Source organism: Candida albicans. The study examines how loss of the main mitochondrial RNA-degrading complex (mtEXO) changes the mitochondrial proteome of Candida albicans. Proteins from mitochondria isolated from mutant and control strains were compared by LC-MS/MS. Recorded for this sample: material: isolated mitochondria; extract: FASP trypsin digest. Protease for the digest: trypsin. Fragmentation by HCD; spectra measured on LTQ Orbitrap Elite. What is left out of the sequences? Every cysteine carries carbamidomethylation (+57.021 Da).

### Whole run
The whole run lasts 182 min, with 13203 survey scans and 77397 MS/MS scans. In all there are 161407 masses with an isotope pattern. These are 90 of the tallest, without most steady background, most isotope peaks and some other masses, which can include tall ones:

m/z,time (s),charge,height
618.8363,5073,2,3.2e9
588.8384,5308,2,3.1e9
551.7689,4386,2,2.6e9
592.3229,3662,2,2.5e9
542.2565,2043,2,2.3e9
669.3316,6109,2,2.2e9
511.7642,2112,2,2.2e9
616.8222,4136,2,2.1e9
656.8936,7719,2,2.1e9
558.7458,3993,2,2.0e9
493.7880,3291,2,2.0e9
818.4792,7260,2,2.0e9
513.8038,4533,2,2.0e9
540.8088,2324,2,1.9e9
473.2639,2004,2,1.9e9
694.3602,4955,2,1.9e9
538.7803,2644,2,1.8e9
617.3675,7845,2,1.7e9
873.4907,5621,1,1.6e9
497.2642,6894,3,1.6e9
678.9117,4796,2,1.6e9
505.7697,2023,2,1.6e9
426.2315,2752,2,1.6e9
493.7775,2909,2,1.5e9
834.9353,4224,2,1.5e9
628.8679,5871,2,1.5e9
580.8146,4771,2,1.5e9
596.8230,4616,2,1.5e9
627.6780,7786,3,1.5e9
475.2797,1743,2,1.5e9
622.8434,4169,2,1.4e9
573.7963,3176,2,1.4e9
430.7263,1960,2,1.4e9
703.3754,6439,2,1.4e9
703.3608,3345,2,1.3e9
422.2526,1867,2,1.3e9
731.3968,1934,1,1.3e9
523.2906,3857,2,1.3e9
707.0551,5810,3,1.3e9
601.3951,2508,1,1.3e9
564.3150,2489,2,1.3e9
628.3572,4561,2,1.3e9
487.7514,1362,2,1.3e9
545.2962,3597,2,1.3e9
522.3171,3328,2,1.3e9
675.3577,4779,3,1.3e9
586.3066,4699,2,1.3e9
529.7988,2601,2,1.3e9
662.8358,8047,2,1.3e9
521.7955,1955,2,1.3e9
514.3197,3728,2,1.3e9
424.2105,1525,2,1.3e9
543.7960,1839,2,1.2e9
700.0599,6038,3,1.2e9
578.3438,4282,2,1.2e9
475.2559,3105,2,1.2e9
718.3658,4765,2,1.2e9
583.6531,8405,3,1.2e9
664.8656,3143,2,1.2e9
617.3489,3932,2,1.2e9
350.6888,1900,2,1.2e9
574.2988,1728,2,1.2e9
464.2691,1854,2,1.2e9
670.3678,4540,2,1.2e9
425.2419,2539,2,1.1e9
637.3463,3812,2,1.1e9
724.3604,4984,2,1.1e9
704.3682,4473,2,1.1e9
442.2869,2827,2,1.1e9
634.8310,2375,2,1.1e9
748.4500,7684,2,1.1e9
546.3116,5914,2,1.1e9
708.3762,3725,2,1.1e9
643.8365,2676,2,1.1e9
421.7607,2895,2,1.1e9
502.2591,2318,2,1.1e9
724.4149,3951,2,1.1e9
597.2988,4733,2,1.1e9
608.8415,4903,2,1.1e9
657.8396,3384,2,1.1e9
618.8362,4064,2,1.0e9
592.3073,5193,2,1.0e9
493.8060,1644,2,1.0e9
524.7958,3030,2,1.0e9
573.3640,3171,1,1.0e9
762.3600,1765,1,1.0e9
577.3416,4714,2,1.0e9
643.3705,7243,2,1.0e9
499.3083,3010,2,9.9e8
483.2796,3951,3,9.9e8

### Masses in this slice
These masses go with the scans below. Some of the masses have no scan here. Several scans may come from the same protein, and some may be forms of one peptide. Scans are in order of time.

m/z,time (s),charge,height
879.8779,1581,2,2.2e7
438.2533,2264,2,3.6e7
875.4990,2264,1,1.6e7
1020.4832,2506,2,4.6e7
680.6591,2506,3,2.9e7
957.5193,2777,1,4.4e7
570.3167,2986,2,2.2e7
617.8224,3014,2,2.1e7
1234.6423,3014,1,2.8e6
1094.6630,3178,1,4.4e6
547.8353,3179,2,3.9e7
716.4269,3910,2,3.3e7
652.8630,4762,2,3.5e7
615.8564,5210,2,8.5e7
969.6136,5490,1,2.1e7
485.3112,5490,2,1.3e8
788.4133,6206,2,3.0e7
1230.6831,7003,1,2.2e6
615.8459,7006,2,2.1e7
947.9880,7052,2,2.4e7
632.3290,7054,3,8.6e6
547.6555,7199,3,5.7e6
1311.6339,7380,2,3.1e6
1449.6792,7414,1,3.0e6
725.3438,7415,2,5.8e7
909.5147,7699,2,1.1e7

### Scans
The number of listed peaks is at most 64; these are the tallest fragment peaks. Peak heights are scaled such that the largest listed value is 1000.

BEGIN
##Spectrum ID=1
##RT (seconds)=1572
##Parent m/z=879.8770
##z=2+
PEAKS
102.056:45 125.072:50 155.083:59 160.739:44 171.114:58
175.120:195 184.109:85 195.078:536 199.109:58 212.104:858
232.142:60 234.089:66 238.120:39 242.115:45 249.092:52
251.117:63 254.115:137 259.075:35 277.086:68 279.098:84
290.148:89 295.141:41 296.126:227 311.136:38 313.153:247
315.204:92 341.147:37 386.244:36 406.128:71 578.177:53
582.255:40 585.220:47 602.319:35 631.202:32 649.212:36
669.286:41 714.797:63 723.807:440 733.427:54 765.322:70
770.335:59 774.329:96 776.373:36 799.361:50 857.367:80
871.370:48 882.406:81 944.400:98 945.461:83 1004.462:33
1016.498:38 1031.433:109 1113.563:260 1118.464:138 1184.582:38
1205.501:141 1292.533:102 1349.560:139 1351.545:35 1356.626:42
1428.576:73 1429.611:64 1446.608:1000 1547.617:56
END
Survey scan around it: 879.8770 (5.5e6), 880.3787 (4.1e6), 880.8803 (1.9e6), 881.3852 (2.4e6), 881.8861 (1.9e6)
Call: NPTPGSSSSSSTSYEDR - 0.99
Ions assigned: 102.056 is E immonium, 155.083 is internal-PG, 171.114 is internal-PT-CO, 175.120 is y1, 184.109 is a2, 195.078 is b2-NH3, 199.109 is internal-PT, 212.104 is b2, 242.115 is internal-PGS, 290.148 is y2, 295.141 is b3-H2O, 296.126 is b3-NH3, 313.153 is b3, 582.255 is y4, 669.286 is y5, 714.797 is y14-H2O²⁺, 723.807 is y14²⁺, 765.322 is y15-H2O²⁺, 770.335 is y6, 774.329 is y15²⁺, 857.367 is y7, 871.370 is p-NH3²⁺, 944.400 is y8, 1031.433 is y9, 1118.464 is y10, 1205.501 is y11, 1292.533 is y12, 1349.560 is y13, 1446.608 is y14

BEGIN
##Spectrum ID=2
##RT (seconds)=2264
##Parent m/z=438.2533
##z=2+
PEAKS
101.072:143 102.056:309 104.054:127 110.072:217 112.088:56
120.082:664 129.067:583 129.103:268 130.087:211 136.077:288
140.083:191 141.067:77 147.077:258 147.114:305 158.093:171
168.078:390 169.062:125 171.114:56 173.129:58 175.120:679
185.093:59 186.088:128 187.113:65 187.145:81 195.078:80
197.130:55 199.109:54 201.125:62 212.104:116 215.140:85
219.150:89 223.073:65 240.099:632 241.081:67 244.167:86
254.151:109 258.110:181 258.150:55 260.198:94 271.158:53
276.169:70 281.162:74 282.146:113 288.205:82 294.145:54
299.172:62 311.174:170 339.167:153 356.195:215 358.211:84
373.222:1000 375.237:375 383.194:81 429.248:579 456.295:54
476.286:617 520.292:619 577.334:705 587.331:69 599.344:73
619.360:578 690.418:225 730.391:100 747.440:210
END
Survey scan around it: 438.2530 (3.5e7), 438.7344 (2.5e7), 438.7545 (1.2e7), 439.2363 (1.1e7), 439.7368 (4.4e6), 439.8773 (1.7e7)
Call: QGLTTSLR - 0.99
Ions assigned: 101.072 is a1, 112.088 is R-NH3 immonium, 158.093 is a2, 168.078 is b2-H2O, 169.062 is b2-NH3, 175.120 is y1, 186.088 is b2, 281.162 is b3-H2O, 282.146 is b3-NH3, 288.205 is y2, 299.172 is b3, 358.211 is y3-NH3, 375.237 is y3, 383.194 is b4-NH3, 429.248 is p-H2O²⁺, 476.286 is y4, 577.334 is y5, 690.418 is y6, 747.440 is y7

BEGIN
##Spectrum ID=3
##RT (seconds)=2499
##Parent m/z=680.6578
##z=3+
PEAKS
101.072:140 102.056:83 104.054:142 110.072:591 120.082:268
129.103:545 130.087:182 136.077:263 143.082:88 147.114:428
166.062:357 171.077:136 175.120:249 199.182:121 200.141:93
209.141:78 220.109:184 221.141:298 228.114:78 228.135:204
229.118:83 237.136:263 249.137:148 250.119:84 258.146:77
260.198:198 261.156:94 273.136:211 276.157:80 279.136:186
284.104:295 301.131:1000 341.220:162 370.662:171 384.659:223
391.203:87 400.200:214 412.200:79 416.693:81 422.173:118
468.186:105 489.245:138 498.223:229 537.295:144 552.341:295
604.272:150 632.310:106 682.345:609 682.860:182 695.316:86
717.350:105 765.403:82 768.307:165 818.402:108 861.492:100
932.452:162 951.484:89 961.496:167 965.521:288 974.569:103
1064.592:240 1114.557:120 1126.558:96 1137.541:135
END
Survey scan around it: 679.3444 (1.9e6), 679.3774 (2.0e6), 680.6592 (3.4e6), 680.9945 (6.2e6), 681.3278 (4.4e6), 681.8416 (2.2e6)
Call: YHSQDHININTIDNNNK - 0.99
Ions assigned: 101.072 is Q immonium, 110.072 is H immonium, 129.103 is y1-H2O, 130.087 is y1-NH3, 136.077 is Y immonium, 147.114 is y1, 261.156 is y2, 273.136 is a2, 301.131 is b2, 341.220 is internal-INI, 384.659 is b6²⁺, 468.186 is internal-HSQD, 489.245 is y4, 498.223 is b8²⁺, 604.272 is y5, 717.350 is y6, 768.307 is b6, 818.402 is y7, 932.452 is y8

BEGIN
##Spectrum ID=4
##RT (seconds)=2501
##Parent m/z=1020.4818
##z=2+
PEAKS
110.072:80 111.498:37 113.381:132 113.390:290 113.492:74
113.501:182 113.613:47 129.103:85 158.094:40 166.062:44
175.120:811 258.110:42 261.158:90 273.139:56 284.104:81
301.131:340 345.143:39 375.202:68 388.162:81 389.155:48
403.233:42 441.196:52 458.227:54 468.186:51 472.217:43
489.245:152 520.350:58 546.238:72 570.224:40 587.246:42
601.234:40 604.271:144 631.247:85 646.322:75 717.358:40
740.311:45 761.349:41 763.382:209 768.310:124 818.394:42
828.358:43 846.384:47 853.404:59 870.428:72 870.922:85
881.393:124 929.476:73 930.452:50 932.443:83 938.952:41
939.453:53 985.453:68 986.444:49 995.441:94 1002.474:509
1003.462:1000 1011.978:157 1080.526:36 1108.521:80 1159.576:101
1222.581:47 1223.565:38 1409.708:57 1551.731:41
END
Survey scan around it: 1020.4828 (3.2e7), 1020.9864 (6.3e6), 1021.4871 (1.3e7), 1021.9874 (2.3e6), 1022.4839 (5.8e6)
Same neutral mass as scan 3, at another charge and at about the same time. Recurring here: scan 3's b2, b6, y2, y4, y5, y6, y7 and y8.
Call: YHSQDHININTIDNNNK - 0.99
Ions assigned: 110.072 is H immonium, 129.103 is y1-H2O, 261.158 is y2, 273.139 is a2, 301.131 is b2, 375.202 is y3, 388.162 is b3, 468.186 is internal-HSQD, 472.217 is y4-NH3, 489.245 is y4, 587.246 is y5-NH3, 604.271 is y5, 631.247 is b5, 717.358 is y6, 740.311 is a6, 768.310 is b6, 818.394 is y7, 853.404 is a7, 870.428 is y15²⁺, 870.922 is y15²⁺ 13C, 881.393 is b7, 930.452 is y16-NH3²⁺, 932.443 is y8, 938.952 is y16²⁺, 939.453 is y16²⁺ 13C, 995.441 is b8, 1011.978 is p-NH3²⁺, 1080.526 is a9, 1108.521 is b9, 1159.576 is y10, 1222.581 is b10, 1409.708 is y12, 1551.731 is b13

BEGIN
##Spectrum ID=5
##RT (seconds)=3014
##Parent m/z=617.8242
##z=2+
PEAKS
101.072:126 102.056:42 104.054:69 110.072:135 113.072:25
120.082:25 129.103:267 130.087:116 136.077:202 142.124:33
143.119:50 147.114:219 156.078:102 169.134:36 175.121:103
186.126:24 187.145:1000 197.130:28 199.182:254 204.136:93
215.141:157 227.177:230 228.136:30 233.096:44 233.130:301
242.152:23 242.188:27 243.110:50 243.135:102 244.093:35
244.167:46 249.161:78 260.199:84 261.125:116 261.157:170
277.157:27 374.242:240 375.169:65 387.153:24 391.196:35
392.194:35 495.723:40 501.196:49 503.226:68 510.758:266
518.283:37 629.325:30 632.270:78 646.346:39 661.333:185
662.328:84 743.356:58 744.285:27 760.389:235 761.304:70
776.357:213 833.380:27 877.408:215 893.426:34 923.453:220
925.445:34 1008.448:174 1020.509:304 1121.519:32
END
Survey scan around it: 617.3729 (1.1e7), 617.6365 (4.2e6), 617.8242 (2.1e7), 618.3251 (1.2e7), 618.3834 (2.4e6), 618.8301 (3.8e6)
Call: TLPYNQEEIK - 0.99
Ions assigned: 101.072 is Q immonium, 102.056 is E immonium, 129.103 is y1-H2O, 130.087 is y1-NH3, 136.077 is Y immonium, 147.114 is y1, 187.145 is a2, 197.130 is b2-H2O, 215.141 is b2, 233.130 is internal-PY-CO, 242.188 is y2-H2O, 243.110 is internal-NQ, 243.135 is internal-EI, 260.199 is y2, 261.125 is internal-PY, 375.169 is internal-PYN, 387.153 is internal-QEE, 501.196 is internal-NQEE, 503.226 is internal-PYNQ, 510.758 is y8²⁺, 518.283 is y4, 629.325 is y5-NH3, 632.270 is internal-PYNQE, 646.346 is y5, 743.356 is y6-NH3, 760.389 is y6, 923.453 is y7, 1020.509 is y8

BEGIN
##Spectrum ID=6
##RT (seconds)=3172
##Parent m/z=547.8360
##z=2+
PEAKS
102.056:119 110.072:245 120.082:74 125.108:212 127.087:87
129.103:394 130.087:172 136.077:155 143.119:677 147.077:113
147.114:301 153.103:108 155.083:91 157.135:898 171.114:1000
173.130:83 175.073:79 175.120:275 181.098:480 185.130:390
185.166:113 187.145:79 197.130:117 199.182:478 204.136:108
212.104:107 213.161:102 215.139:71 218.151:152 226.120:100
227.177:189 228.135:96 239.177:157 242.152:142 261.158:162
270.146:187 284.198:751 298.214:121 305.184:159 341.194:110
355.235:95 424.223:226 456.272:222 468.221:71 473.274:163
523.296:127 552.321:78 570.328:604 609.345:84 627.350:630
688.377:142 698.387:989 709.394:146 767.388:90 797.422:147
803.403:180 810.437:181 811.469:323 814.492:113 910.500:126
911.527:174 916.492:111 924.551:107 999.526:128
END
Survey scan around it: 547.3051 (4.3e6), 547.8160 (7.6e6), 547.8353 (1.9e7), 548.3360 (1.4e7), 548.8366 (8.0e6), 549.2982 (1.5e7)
Call: AVLIAGPPATGK - 0.99
Ions assigned: 127.087 is internal-GP-CO, 129.103 is y1-H2O, 130.087 is y1-NH3, 143.119 is a2, 147.114 is y1, 153.103 is b2-H2O, 155.083 is internal-GP, 171.114 is b2, 185.166 is internal-VL-CO, 199.182 is internal-LI-CO, 204.136 is y2, 213.161 is internal-VL, 226.120 is internal-AGP, 227.177 is internal-LI, 242.152 is internal-IAG, 270.146 is internal-PAT, 284.198 is b3, 305.184 is y3, 355.235 is internal-LIAG, 424.223 is internal-PPATG, 473.274 is y5, 552.321 is y6-H2O, 570.328 is y6, 609.345 is y7-H2O, 627.350 is y7, 698.387 is y8, 811.469 is y9, 924.551 is y10
Likely interfering peptide: AIIVDELHGK [z=2] - 185.130 is b2, 298.214 is b3, 341.194 is y3, 797.422 is y7, 910.500 is y8

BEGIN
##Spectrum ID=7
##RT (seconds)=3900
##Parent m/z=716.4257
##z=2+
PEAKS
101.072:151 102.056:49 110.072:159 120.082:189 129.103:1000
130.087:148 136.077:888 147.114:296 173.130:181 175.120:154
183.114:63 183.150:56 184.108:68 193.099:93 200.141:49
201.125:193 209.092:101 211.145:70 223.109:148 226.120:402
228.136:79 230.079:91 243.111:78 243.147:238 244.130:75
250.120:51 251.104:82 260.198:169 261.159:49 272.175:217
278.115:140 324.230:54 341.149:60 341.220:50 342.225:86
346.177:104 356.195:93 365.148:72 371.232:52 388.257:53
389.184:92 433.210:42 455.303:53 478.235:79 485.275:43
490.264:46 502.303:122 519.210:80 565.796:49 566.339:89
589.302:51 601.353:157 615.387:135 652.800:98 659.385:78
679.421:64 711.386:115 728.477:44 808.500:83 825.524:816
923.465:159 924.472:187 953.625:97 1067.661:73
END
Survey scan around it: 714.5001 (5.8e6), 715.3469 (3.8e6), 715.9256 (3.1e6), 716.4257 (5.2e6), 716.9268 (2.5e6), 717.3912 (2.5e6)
Call: LSYNKPILNQLK as its M+1 isotope - 0.99
Ions assigned: 101.072 is Q immonium, 129.103 is y1-H2O, 130.087 is y1-NH3, 136.077 is Y immonium, 147.114 is y1, 173.130 is a2, 183.114 is b2-H2O, 183.150 is internal-PI-CO, 200.141 is internal-LN-CO, 201.125 is b2, 211.145 is internal-PI, 223.109 is internal-SY-CO, 228.136 is internal-LN, 243.111 is internal-NQ, 243.147 is internal-NK, 250.120 is internal-YN-CO, 251.104 is internal-SY, 260.198 is y2, 278.115 is internal-YN, 324.230 is internal-PIL, 341.220 is internal-ILN, 346.177 is b3-H2O, 356.195 is internal-LNQ, 365.148 is internal-SYN, 371.232 is y3-NH3, 388.257 is y3, 478.235 is b4, 485.275 is y4-NH3, 502.303 is y4, 589.302 is b5-NH3, 615.387 is y5, 659.385 is y11²⁺, 679.421 is internal-PILNQL, 728.477 is y6, 808.500 is y7-NH3, 825.524 is y7, 953.625 is y8, 1067.661 is y9

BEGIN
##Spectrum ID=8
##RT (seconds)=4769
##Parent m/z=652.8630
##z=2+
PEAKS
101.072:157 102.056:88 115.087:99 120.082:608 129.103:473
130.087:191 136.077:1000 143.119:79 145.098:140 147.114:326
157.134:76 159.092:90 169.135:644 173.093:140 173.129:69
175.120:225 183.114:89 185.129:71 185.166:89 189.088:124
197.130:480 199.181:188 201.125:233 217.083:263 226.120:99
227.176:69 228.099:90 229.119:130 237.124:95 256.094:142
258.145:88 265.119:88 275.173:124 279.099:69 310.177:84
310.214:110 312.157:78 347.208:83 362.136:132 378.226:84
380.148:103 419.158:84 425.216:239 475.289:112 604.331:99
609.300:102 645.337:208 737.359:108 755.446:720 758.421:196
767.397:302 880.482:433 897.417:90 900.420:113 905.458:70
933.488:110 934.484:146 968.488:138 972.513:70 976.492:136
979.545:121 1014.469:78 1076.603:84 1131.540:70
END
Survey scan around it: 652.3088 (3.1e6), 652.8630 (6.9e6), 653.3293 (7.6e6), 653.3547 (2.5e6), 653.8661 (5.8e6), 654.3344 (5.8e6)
Call: LDPVIYESIQK - 0.99
Ions assigned: 101.072 is Q immonium, 102.056 is E immonium, 129.103 is y1-H2O, 130.087 is y1-NH3, 136.077 is Y immonium, 147.114 is y1, 201.125 is a2, 229.119 is b2, 258.145 is y2-NH3, 275.173 is y2, 310.214 is internal-PVI, 312.157 is internal-DPV, 362.136 is internal-YES-H2O, 380.148 is internal-YES, 475.289 is y4, 604.331 is y5, 767.397 is y6, 880.482 is y7, 979.545 is y8, 1076.603 is y9
Likely interfering peptide: AAFNYQFDATR [z=2] - 175.120 is y1, 347.208 is y3, 609.300 is y5, 737.359 is y6, 900.420 is y7, 1014.469 is y8

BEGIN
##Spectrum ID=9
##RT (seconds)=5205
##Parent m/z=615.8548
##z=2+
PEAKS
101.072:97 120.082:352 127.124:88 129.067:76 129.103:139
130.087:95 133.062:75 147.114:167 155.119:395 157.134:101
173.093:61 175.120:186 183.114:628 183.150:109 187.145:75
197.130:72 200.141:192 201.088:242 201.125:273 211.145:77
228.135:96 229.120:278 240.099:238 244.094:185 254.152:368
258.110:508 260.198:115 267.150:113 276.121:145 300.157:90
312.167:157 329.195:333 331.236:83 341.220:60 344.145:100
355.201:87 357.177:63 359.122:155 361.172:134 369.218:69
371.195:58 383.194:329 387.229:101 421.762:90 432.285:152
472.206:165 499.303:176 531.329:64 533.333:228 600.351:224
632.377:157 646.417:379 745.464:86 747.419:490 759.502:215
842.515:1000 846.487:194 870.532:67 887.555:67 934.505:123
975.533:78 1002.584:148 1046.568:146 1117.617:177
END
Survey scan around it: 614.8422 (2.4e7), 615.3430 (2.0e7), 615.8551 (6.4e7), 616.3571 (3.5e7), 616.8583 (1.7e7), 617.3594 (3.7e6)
Call: IDDQILTTAIK - 0.99
Ions assigned: 101.072 is Q immonium, 129.103 is y1-H2O, 130.087 is y1-NH3, 147.114 is y1, 201.125 is a2, 229.120 is b2, 260.198 is y2, 331.236 is y3, 344.145 is b3, 357.177 is internal-DQI, 359.122 is internal-DDQ, 387.229 is internal-LTTA, 432.285 is y4, 472.206 is b4, 533.333 is y5, 646.417 is y6, 759.502 is y7, 870.532 is y8-NH3, 887.555 is y8, 1002.584 is y9, 1117.617 is y10
Likely interfering peptide: SSTLPLTALATR [z=2] - 175.120 is y1, 276.121 is b3, 531.329 is y5, 632.377 is y6, 745.464 is y7, 842.515 is y8

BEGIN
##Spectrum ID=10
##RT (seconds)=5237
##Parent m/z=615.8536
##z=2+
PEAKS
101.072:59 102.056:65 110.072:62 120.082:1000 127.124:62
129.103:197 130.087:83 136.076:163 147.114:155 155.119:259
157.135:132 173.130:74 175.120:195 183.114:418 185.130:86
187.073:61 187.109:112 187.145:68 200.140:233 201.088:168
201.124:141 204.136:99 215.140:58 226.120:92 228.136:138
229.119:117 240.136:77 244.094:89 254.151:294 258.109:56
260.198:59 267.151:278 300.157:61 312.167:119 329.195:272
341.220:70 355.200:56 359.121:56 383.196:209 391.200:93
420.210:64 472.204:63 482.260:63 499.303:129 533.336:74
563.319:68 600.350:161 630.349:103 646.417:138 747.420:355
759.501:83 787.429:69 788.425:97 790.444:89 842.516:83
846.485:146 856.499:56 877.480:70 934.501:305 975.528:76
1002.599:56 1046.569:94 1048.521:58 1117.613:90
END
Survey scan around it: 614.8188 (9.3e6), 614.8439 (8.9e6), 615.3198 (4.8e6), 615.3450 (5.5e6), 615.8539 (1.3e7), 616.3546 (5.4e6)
Same precursor as scan 9. Shared peaks include scan 9's b2, b4, y1, y2, y5, y6, y7 and y10.
Call: IDDQILTTAIK - 0.90
Ions assigned: 101.072 is Q immonium, 129.103 is y1-H2O, 130.087 is y1-NH3, 147.114 is y1, 201.124 is a2, 229.119 is b2, 260.198 is y2, 472.204 is b4, 533.336 is y5, 646.417 is y6, 759.501 is y7, 1117.613 is y10
Likely interfering peptide: FFGSGGLSSTIR [z=2] - 175.120 is y1, 563.319 is y5, 790.444 is y8, 877.480 is y9, 934.501 is y10

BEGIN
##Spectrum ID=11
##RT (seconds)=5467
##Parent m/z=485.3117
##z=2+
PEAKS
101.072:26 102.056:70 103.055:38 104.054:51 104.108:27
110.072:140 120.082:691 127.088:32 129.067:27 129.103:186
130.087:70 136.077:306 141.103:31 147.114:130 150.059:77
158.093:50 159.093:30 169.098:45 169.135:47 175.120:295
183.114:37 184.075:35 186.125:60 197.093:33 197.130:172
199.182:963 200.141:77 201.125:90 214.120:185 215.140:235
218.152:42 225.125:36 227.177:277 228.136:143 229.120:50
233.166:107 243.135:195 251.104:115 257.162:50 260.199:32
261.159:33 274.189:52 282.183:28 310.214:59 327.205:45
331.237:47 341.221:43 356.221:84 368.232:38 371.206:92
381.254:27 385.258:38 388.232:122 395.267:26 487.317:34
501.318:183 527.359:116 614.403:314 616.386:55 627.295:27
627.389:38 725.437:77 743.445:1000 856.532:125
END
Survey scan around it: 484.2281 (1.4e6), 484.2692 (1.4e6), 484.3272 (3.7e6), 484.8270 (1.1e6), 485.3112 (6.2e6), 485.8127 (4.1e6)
Call: LIELINVR - 0.99
Ions assigned: 102.056 is E immonium, 158.093 is y1-NH3, 175.120 is y1, 186.125 is internal-NV-CO, 199.182 is a2, 200.141 is internal-IN-CO, 214.120 is internal-NV, 215.140 is internal-IE-CO, 225.125 is internal-IE-H2O, 227.177 is b2, 228.136 is internal-IN, 243.135 is internal-IE, 257.162 is y2-NH3, 274.189 is y2, 327.205 is internal-INV, 341.221 is internal-LIN, 356.221 is b3, 371.206 is y3-NH3, 388.232 is y3, 501.318 is y4, 614.403 is y5, 725.437 is y6-H2O, 743.445 is y6, 856.532 is y7

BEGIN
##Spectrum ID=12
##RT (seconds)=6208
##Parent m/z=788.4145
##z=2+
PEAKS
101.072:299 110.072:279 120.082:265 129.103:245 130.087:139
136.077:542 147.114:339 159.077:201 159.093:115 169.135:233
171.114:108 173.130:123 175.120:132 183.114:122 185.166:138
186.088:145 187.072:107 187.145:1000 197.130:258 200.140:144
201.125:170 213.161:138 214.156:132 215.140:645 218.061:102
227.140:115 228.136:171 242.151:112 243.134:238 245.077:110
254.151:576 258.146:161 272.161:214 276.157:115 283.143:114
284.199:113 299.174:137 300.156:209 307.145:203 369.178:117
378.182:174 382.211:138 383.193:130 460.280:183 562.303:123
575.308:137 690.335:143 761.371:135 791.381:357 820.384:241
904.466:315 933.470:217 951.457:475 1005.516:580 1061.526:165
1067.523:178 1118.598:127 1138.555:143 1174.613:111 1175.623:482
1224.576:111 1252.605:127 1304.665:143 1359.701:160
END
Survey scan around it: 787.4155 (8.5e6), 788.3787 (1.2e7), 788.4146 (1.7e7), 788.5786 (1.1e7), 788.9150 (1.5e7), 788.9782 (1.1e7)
Call: ASLEGLTLTDDALEK - 0.99
Ions assigned: 129.103 is y1-H2O, 130.087 is y1-NH3, 147.114 is y1, 159.077 is b2, 254.151 is b3-H2O, 258.146 is y2-H2O, 272.161 is b3, 276.157 is y2, 300.156 is internal-LEG, 383.193 is b4-H2O, 460.280 is y4, 575.308 is y5, 690.335 is y6, 791.381 is y7, 904.466 is y8, 1005.516 is y9, 1118.598 is y10, 1175.623 is y11, 1304.665 is y12
Likely interfering peptide: TIGGALQISDNSELR [z=2] - 175.120 is y1, 215.140 is b2, 820.384 is y7, 933.470 is y8, 1061.526 is y9, 1174.613 is y10, 1359.701 is y13

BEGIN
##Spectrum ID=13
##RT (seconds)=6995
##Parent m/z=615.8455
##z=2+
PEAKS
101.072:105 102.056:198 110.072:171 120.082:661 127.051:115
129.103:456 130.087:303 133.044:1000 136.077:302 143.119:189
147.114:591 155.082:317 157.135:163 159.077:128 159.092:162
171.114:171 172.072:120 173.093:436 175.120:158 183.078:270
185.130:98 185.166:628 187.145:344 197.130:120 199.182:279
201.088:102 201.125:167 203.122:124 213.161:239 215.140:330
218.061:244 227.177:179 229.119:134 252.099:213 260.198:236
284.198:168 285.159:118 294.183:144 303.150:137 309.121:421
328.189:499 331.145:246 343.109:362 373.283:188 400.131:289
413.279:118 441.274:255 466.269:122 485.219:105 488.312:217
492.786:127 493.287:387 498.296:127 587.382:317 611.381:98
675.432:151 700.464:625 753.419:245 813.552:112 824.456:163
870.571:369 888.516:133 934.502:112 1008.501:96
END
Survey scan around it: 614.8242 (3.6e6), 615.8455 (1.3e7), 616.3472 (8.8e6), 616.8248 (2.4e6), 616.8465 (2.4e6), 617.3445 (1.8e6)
Call: EACGIIVDLIK - 0.99
Ions assigned: 102.056 is a1, 129.103 is y1-H2O, 130.087 is y1-NH3, 133.044 is C(cam) immonium, 147.114 is y1, 173.093 is a2, 183.078 is b2-H2O, 201.088 is b2, 260.198 is y2, 284.198 is internal-GII, 328.189 is internal-IVD, 331.145 is internal-CGI, 343.109 is b3-H2O, 373.283 is y3, 400.131 is b4-H2O, 441.274 is internal-IIVD, 488.312 is y4, 587.382 is y5, 700.464 is y6, 813.552 is y7, 870.571 is y8

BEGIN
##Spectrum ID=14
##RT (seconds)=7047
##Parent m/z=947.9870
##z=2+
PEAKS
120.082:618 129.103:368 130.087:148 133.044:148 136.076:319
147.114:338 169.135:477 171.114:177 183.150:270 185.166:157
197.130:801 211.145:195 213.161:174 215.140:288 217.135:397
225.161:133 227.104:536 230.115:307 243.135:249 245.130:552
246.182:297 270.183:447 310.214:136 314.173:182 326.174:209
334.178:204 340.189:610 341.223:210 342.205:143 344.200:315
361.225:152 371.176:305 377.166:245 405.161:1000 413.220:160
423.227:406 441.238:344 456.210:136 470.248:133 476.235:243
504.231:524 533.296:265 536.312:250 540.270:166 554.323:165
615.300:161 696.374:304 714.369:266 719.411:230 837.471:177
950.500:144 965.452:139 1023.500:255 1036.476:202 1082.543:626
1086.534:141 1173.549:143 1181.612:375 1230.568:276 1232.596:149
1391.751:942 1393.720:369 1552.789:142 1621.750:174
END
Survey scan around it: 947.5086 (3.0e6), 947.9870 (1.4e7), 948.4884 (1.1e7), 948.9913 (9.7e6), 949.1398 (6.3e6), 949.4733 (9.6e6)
Call: VPFCPIVGSELYSAEVK - 0.99
Ions assigned: 120.082 is F immonium, 129.103 is y1-H2O, 130.087 is y1-NH3, 133.044 is C(cam) immonium, 136.076 is Y immonium, 147.114 is y1, 169.135 is a2, 197.130 is b2, 246.182 is y2, 270.183 is internal-IVG, 310.214 is internal-PIV, 344.200 is b3, 371.176 is internal-CPI, 405.161 is internal-PFC, 470.248 is internal-CPIV, 476.235 is a4, 504.231 is b4, 533.296 is y5, 615.300 is internal-PFCPI, 696.374 is y13²⁺, 714.369 is b6, 1082.543 is y10, 1086.534 is b10, 1181.612 is y11, 1391.751 is y13

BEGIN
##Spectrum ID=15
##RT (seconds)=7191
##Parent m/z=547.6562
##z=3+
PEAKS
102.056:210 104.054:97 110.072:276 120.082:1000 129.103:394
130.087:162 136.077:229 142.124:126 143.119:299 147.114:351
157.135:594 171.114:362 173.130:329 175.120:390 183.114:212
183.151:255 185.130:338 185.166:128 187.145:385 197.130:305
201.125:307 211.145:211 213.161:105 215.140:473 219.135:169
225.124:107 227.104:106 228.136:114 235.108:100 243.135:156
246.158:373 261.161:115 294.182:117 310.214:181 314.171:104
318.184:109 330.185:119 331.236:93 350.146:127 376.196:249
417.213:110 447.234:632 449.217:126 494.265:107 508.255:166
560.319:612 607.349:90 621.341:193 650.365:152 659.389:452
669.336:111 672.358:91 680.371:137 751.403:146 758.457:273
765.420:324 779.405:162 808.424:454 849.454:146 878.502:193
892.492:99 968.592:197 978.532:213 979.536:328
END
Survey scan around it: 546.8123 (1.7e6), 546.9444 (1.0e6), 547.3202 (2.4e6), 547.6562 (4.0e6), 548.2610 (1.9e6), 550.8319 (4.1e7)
Call: ALESSIAPIVVLASNR as its M+1 isotope - 0.99
Ions assigned: 102.056 is E immonium, 157.135 is a2, 175.120 is y1, 185.130 is b2, 310.214 is internal-PIV, 314.171 is b3, 376.196 is y3, 447.234 is y4, 560.319 is y5, 659.389 is y6, 672.358 is b7, 751.403 is b8-H2O, 758.457 is y7, 968.592 is y9

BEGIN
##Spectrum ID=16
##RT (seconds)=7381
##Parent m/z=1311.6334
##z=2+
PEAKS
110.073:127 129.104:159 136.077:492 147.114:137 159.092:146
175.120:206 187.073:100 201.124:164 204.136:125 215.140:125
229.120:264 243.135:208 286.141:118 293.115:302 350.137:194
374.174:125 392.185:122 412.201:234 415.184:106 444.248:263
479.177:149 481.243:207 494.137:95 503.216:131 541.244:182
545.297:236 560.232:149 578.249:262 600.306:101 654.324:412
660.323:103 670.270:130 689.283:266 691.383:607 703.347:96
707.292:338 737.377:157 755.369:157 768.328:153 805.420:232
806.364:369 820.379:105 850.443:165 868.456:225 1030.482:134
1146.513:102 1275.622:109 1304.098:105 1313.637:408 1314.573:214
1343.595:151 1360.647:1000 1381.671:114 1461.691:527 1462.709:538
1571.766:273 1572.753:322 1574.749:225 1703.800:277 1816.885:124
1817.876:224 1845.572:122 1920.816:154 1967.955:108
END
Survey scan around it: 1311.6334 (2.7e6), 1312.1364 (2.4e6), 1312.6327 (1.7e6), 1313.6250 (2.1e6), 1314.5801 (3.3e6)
Call: EVYEGEVIELTPEEAENPLGGYGK - 0.99
Ions assigned: 129.104 is y1-H2O, 136.077 is Y immonium, 147.114 is y1, 187.073 is internal-EG, 201.124 is a2, 204.136 is y2, 215.140 is internal-LT, 229.120 is b2, 243.135 is internal-IE, 286.141 is internal-GEV, 293.115 is internal-YE, 350.137 is internal-YEG, 374.174 is b3-H2O, 392.185 is b3, 415.184 is internal-EGEV, 479.177 is internal-YEGE, 481.243 is y5, 503.216 is b4-H2O, 560.232 is b5-H2O, 578.249 is b5, 670.270 is internal-PEEAEN, 689.283 is b6-H2O, 691.383 is y7, 707.292 is b6, 805.420 is y8, 806.364 is b7, 1030.482 is b9-H2O, 1343.595 is y13-NH3, 1360.647 is y13, 1461.691 is y14, 1703.800 is y16, 1816.885 is y17, 1817.876 is y17 13C

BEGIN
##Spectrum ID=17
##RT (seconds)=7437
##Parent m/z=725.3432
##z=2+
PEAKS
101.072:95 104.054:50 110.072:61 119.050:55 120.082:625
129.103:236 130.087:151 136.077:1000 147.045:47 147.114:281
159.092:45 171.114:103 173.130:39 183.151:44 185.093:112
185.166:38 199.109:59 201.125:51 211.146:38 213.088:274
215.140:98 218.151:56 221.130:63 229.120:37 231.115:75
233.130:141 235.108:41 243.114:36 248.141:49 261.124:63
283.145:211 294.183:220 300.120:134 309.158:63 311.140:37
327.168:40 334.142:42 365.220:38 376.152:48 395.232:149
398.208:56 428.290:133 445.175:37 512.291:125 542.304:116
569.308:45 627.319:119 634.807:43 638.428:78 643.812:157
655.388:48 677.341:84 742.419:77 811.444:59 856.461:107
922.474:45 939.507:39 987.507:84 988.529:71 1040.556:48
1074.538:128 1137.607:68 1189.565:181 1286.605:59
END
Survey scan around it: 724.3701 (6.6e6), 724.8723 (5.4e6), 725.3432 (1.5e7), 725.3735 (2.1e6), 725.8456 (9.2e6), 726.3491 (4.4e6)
Call: YPDSMNSLFTFK - 0.99
Ions assigned: 104.054 is M immonium, 120.082 is F immonium, 129.103 is y1-H2O, 130.087 is y1-NH3, 136.077 is Y immonium, 147.114 is y1, 173.130 is internal-SL-CO, 185.093 is internal-PD-CO, 201.125 is internal-SL, 213.088 is internal-PD, 233.130 is a2, 243.114 is b2-H2O, 261.124 is b2, 294.183 is y2, 300.120 is internal-PDS, 376.152 is b3, 395.232 is y3, 445.175 is b4-H2O, 542.304 is y4, 634.807 is y11-H2O²⁺, 643.812 is y11²⁺, 655.388 is y5, 742.419 is y6, 856.461 is y7, 987.507 is y8, 1074.538 is y9, 1189.565 is y10, 1286.605 is y11

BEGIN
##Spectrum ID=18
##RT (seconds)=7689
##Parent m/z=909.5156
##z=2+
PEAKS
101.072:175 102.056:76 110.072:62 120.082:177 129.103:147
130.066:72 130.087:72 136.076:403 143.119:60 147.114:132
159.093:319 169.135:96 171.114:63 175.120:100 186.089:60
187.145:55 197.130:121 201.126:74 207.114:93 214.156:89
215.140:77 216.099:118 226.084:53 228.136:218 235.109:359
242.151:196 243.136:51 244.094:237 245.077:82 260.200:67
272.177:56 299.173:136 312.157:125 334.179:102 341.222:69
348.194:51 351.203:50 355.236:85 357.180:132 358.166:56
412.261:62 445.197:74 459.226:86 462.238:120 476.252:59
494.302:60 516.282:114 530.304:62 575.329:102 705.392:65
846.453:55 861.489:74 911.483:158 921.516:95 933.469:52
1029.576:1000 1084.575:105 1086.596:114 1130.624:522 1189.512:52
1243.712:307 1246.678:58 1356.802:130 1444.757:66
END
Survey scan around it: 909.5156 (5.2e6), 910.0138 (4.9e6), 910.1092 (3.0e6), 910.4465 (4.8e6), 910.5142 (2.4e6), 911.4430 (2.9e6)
Call: YAVQLLTPAGVLSTTAGR - 0.99
Ions assigned: 101.072 is Q immonium, 136.076 is Y immonium, 143.119 is internal-AV-CO, 171.114 is internal-AV, 175.120 is y1, 187.145 is internal-LT-CO, 197.130 is internal-LT-H2O, 201.126 is internal-LS, 207.114 is a2, 214.156 is internal-QL-CO, 215.140 is internal-LT, 228.136 is internal-VQ, 235.109 is b2, 242.151 is internal-QL, 299.173 is internal-AVQ, 334.179 is b3, 341.222 is internal-VQL, 355.236 is internal-QLL, 412.261 is internal-AVQL, 462.238 is b4, 575.329 is b5, 705.392 is y7, 861.489 is y9, 1029.576 is y11, 1130.624 is y12, 1243.712 is y13, 1356.802 is y14

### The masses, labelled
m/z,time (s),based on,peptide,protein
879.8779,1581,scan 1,NPTPGSSSSSSTSYEDR,Ubiquinone biosynthesis protein (A0A1D8PU08)
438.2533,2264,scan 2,QGLTTSLR,RVB1
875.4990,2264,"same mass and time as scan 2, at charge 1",QGLTTSLR,RVB1
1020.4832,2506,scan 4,YHSQDHININTIDNNNK,Ubiquinone biosynthesis protein (A0A1D8PU08)
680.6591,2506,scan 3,YHSQDHININTIDNNNK,Ubiquinone biosynthesis protein (A0A1D8PU08)
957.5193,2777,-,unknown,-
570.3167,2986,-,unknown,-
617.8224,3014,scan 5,TLPYNQEEIK,RVB1
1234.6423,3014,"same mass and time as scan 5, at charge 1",TLPYNQEEIK,RVB1
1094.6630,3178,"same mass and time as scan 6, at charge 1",AVLIAGPPATGK,RVB1
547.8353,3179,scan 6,AVLIAGPPATGK,RVB1
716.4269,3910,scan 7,LSYNKPILNQLK as its M+1 isotope,Ubiquinone biosynthesis protein (A0A1D8PU08)
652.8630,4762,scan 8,LDPVIYESIQK,RVB1
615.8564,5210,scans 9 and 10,IDDQILTTAIK,Ubiquinone biosynthesis protein (A0A1D8PU08)
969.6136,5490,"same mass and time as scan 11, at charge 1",LIELINVR,Ubiquinone biosynthesis protein (A0A1D8PU08)
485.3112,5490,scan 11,LIELINVR,Ubiquinone biosynthesis protein (A0A1D8PU08)
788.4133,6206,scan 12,ASLEGLTLTDDALEK,RVB1
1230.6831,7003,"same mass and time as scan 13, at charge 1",EACGIIVDLIK,RVB1
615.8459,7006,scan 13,EACGIIVDLIK,RVB1
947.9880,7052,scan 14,VPFCPIVGSELYSAEVK,RVB1
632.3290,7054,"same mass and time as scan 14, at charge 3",VPFCPIVGSELYSAEVK,RVB1
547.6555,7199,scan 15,ALESSIAPIVVLASNR as its M+1 isotope,RVB1
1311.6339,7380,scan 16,EVYEGEVIELTPEEAENPLGGYGK,RVB1
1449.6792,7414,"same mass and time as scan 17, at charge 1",YPDSMNSLFTFK,Ubiquinone biosynthesis protein (A0A1D8PU08)
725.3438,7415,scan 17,YPDSMNSLFTFK,Ubiquinone biosynthesis protein (A0A1D8PU08)
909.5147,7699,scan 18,YAVQLLTPAGVLSTTAGR,RVB1

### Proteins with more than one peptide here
- Scans 1, 3, 4, 7, 9, 10, 11 and 17: 6 peptides of Ubiquinone biosynthesis protein (CAALFM_CR09590WA, A0A1D8PU08). These scans cover residues 51-78, 99-110 and 141-177 of its 289 residues.
- Scans 2, 5, 6, 8, 12, 13, 14, 15, 16 and 18: 10 peptides of RuvB-like helicase 1 (RVB1, Q5A0W7). These scans cover residues 50-60, 68-79, 94-110, 132-155, 175-185, 321-336, 367-376, 383-397 and 401-426 of its 458 residues.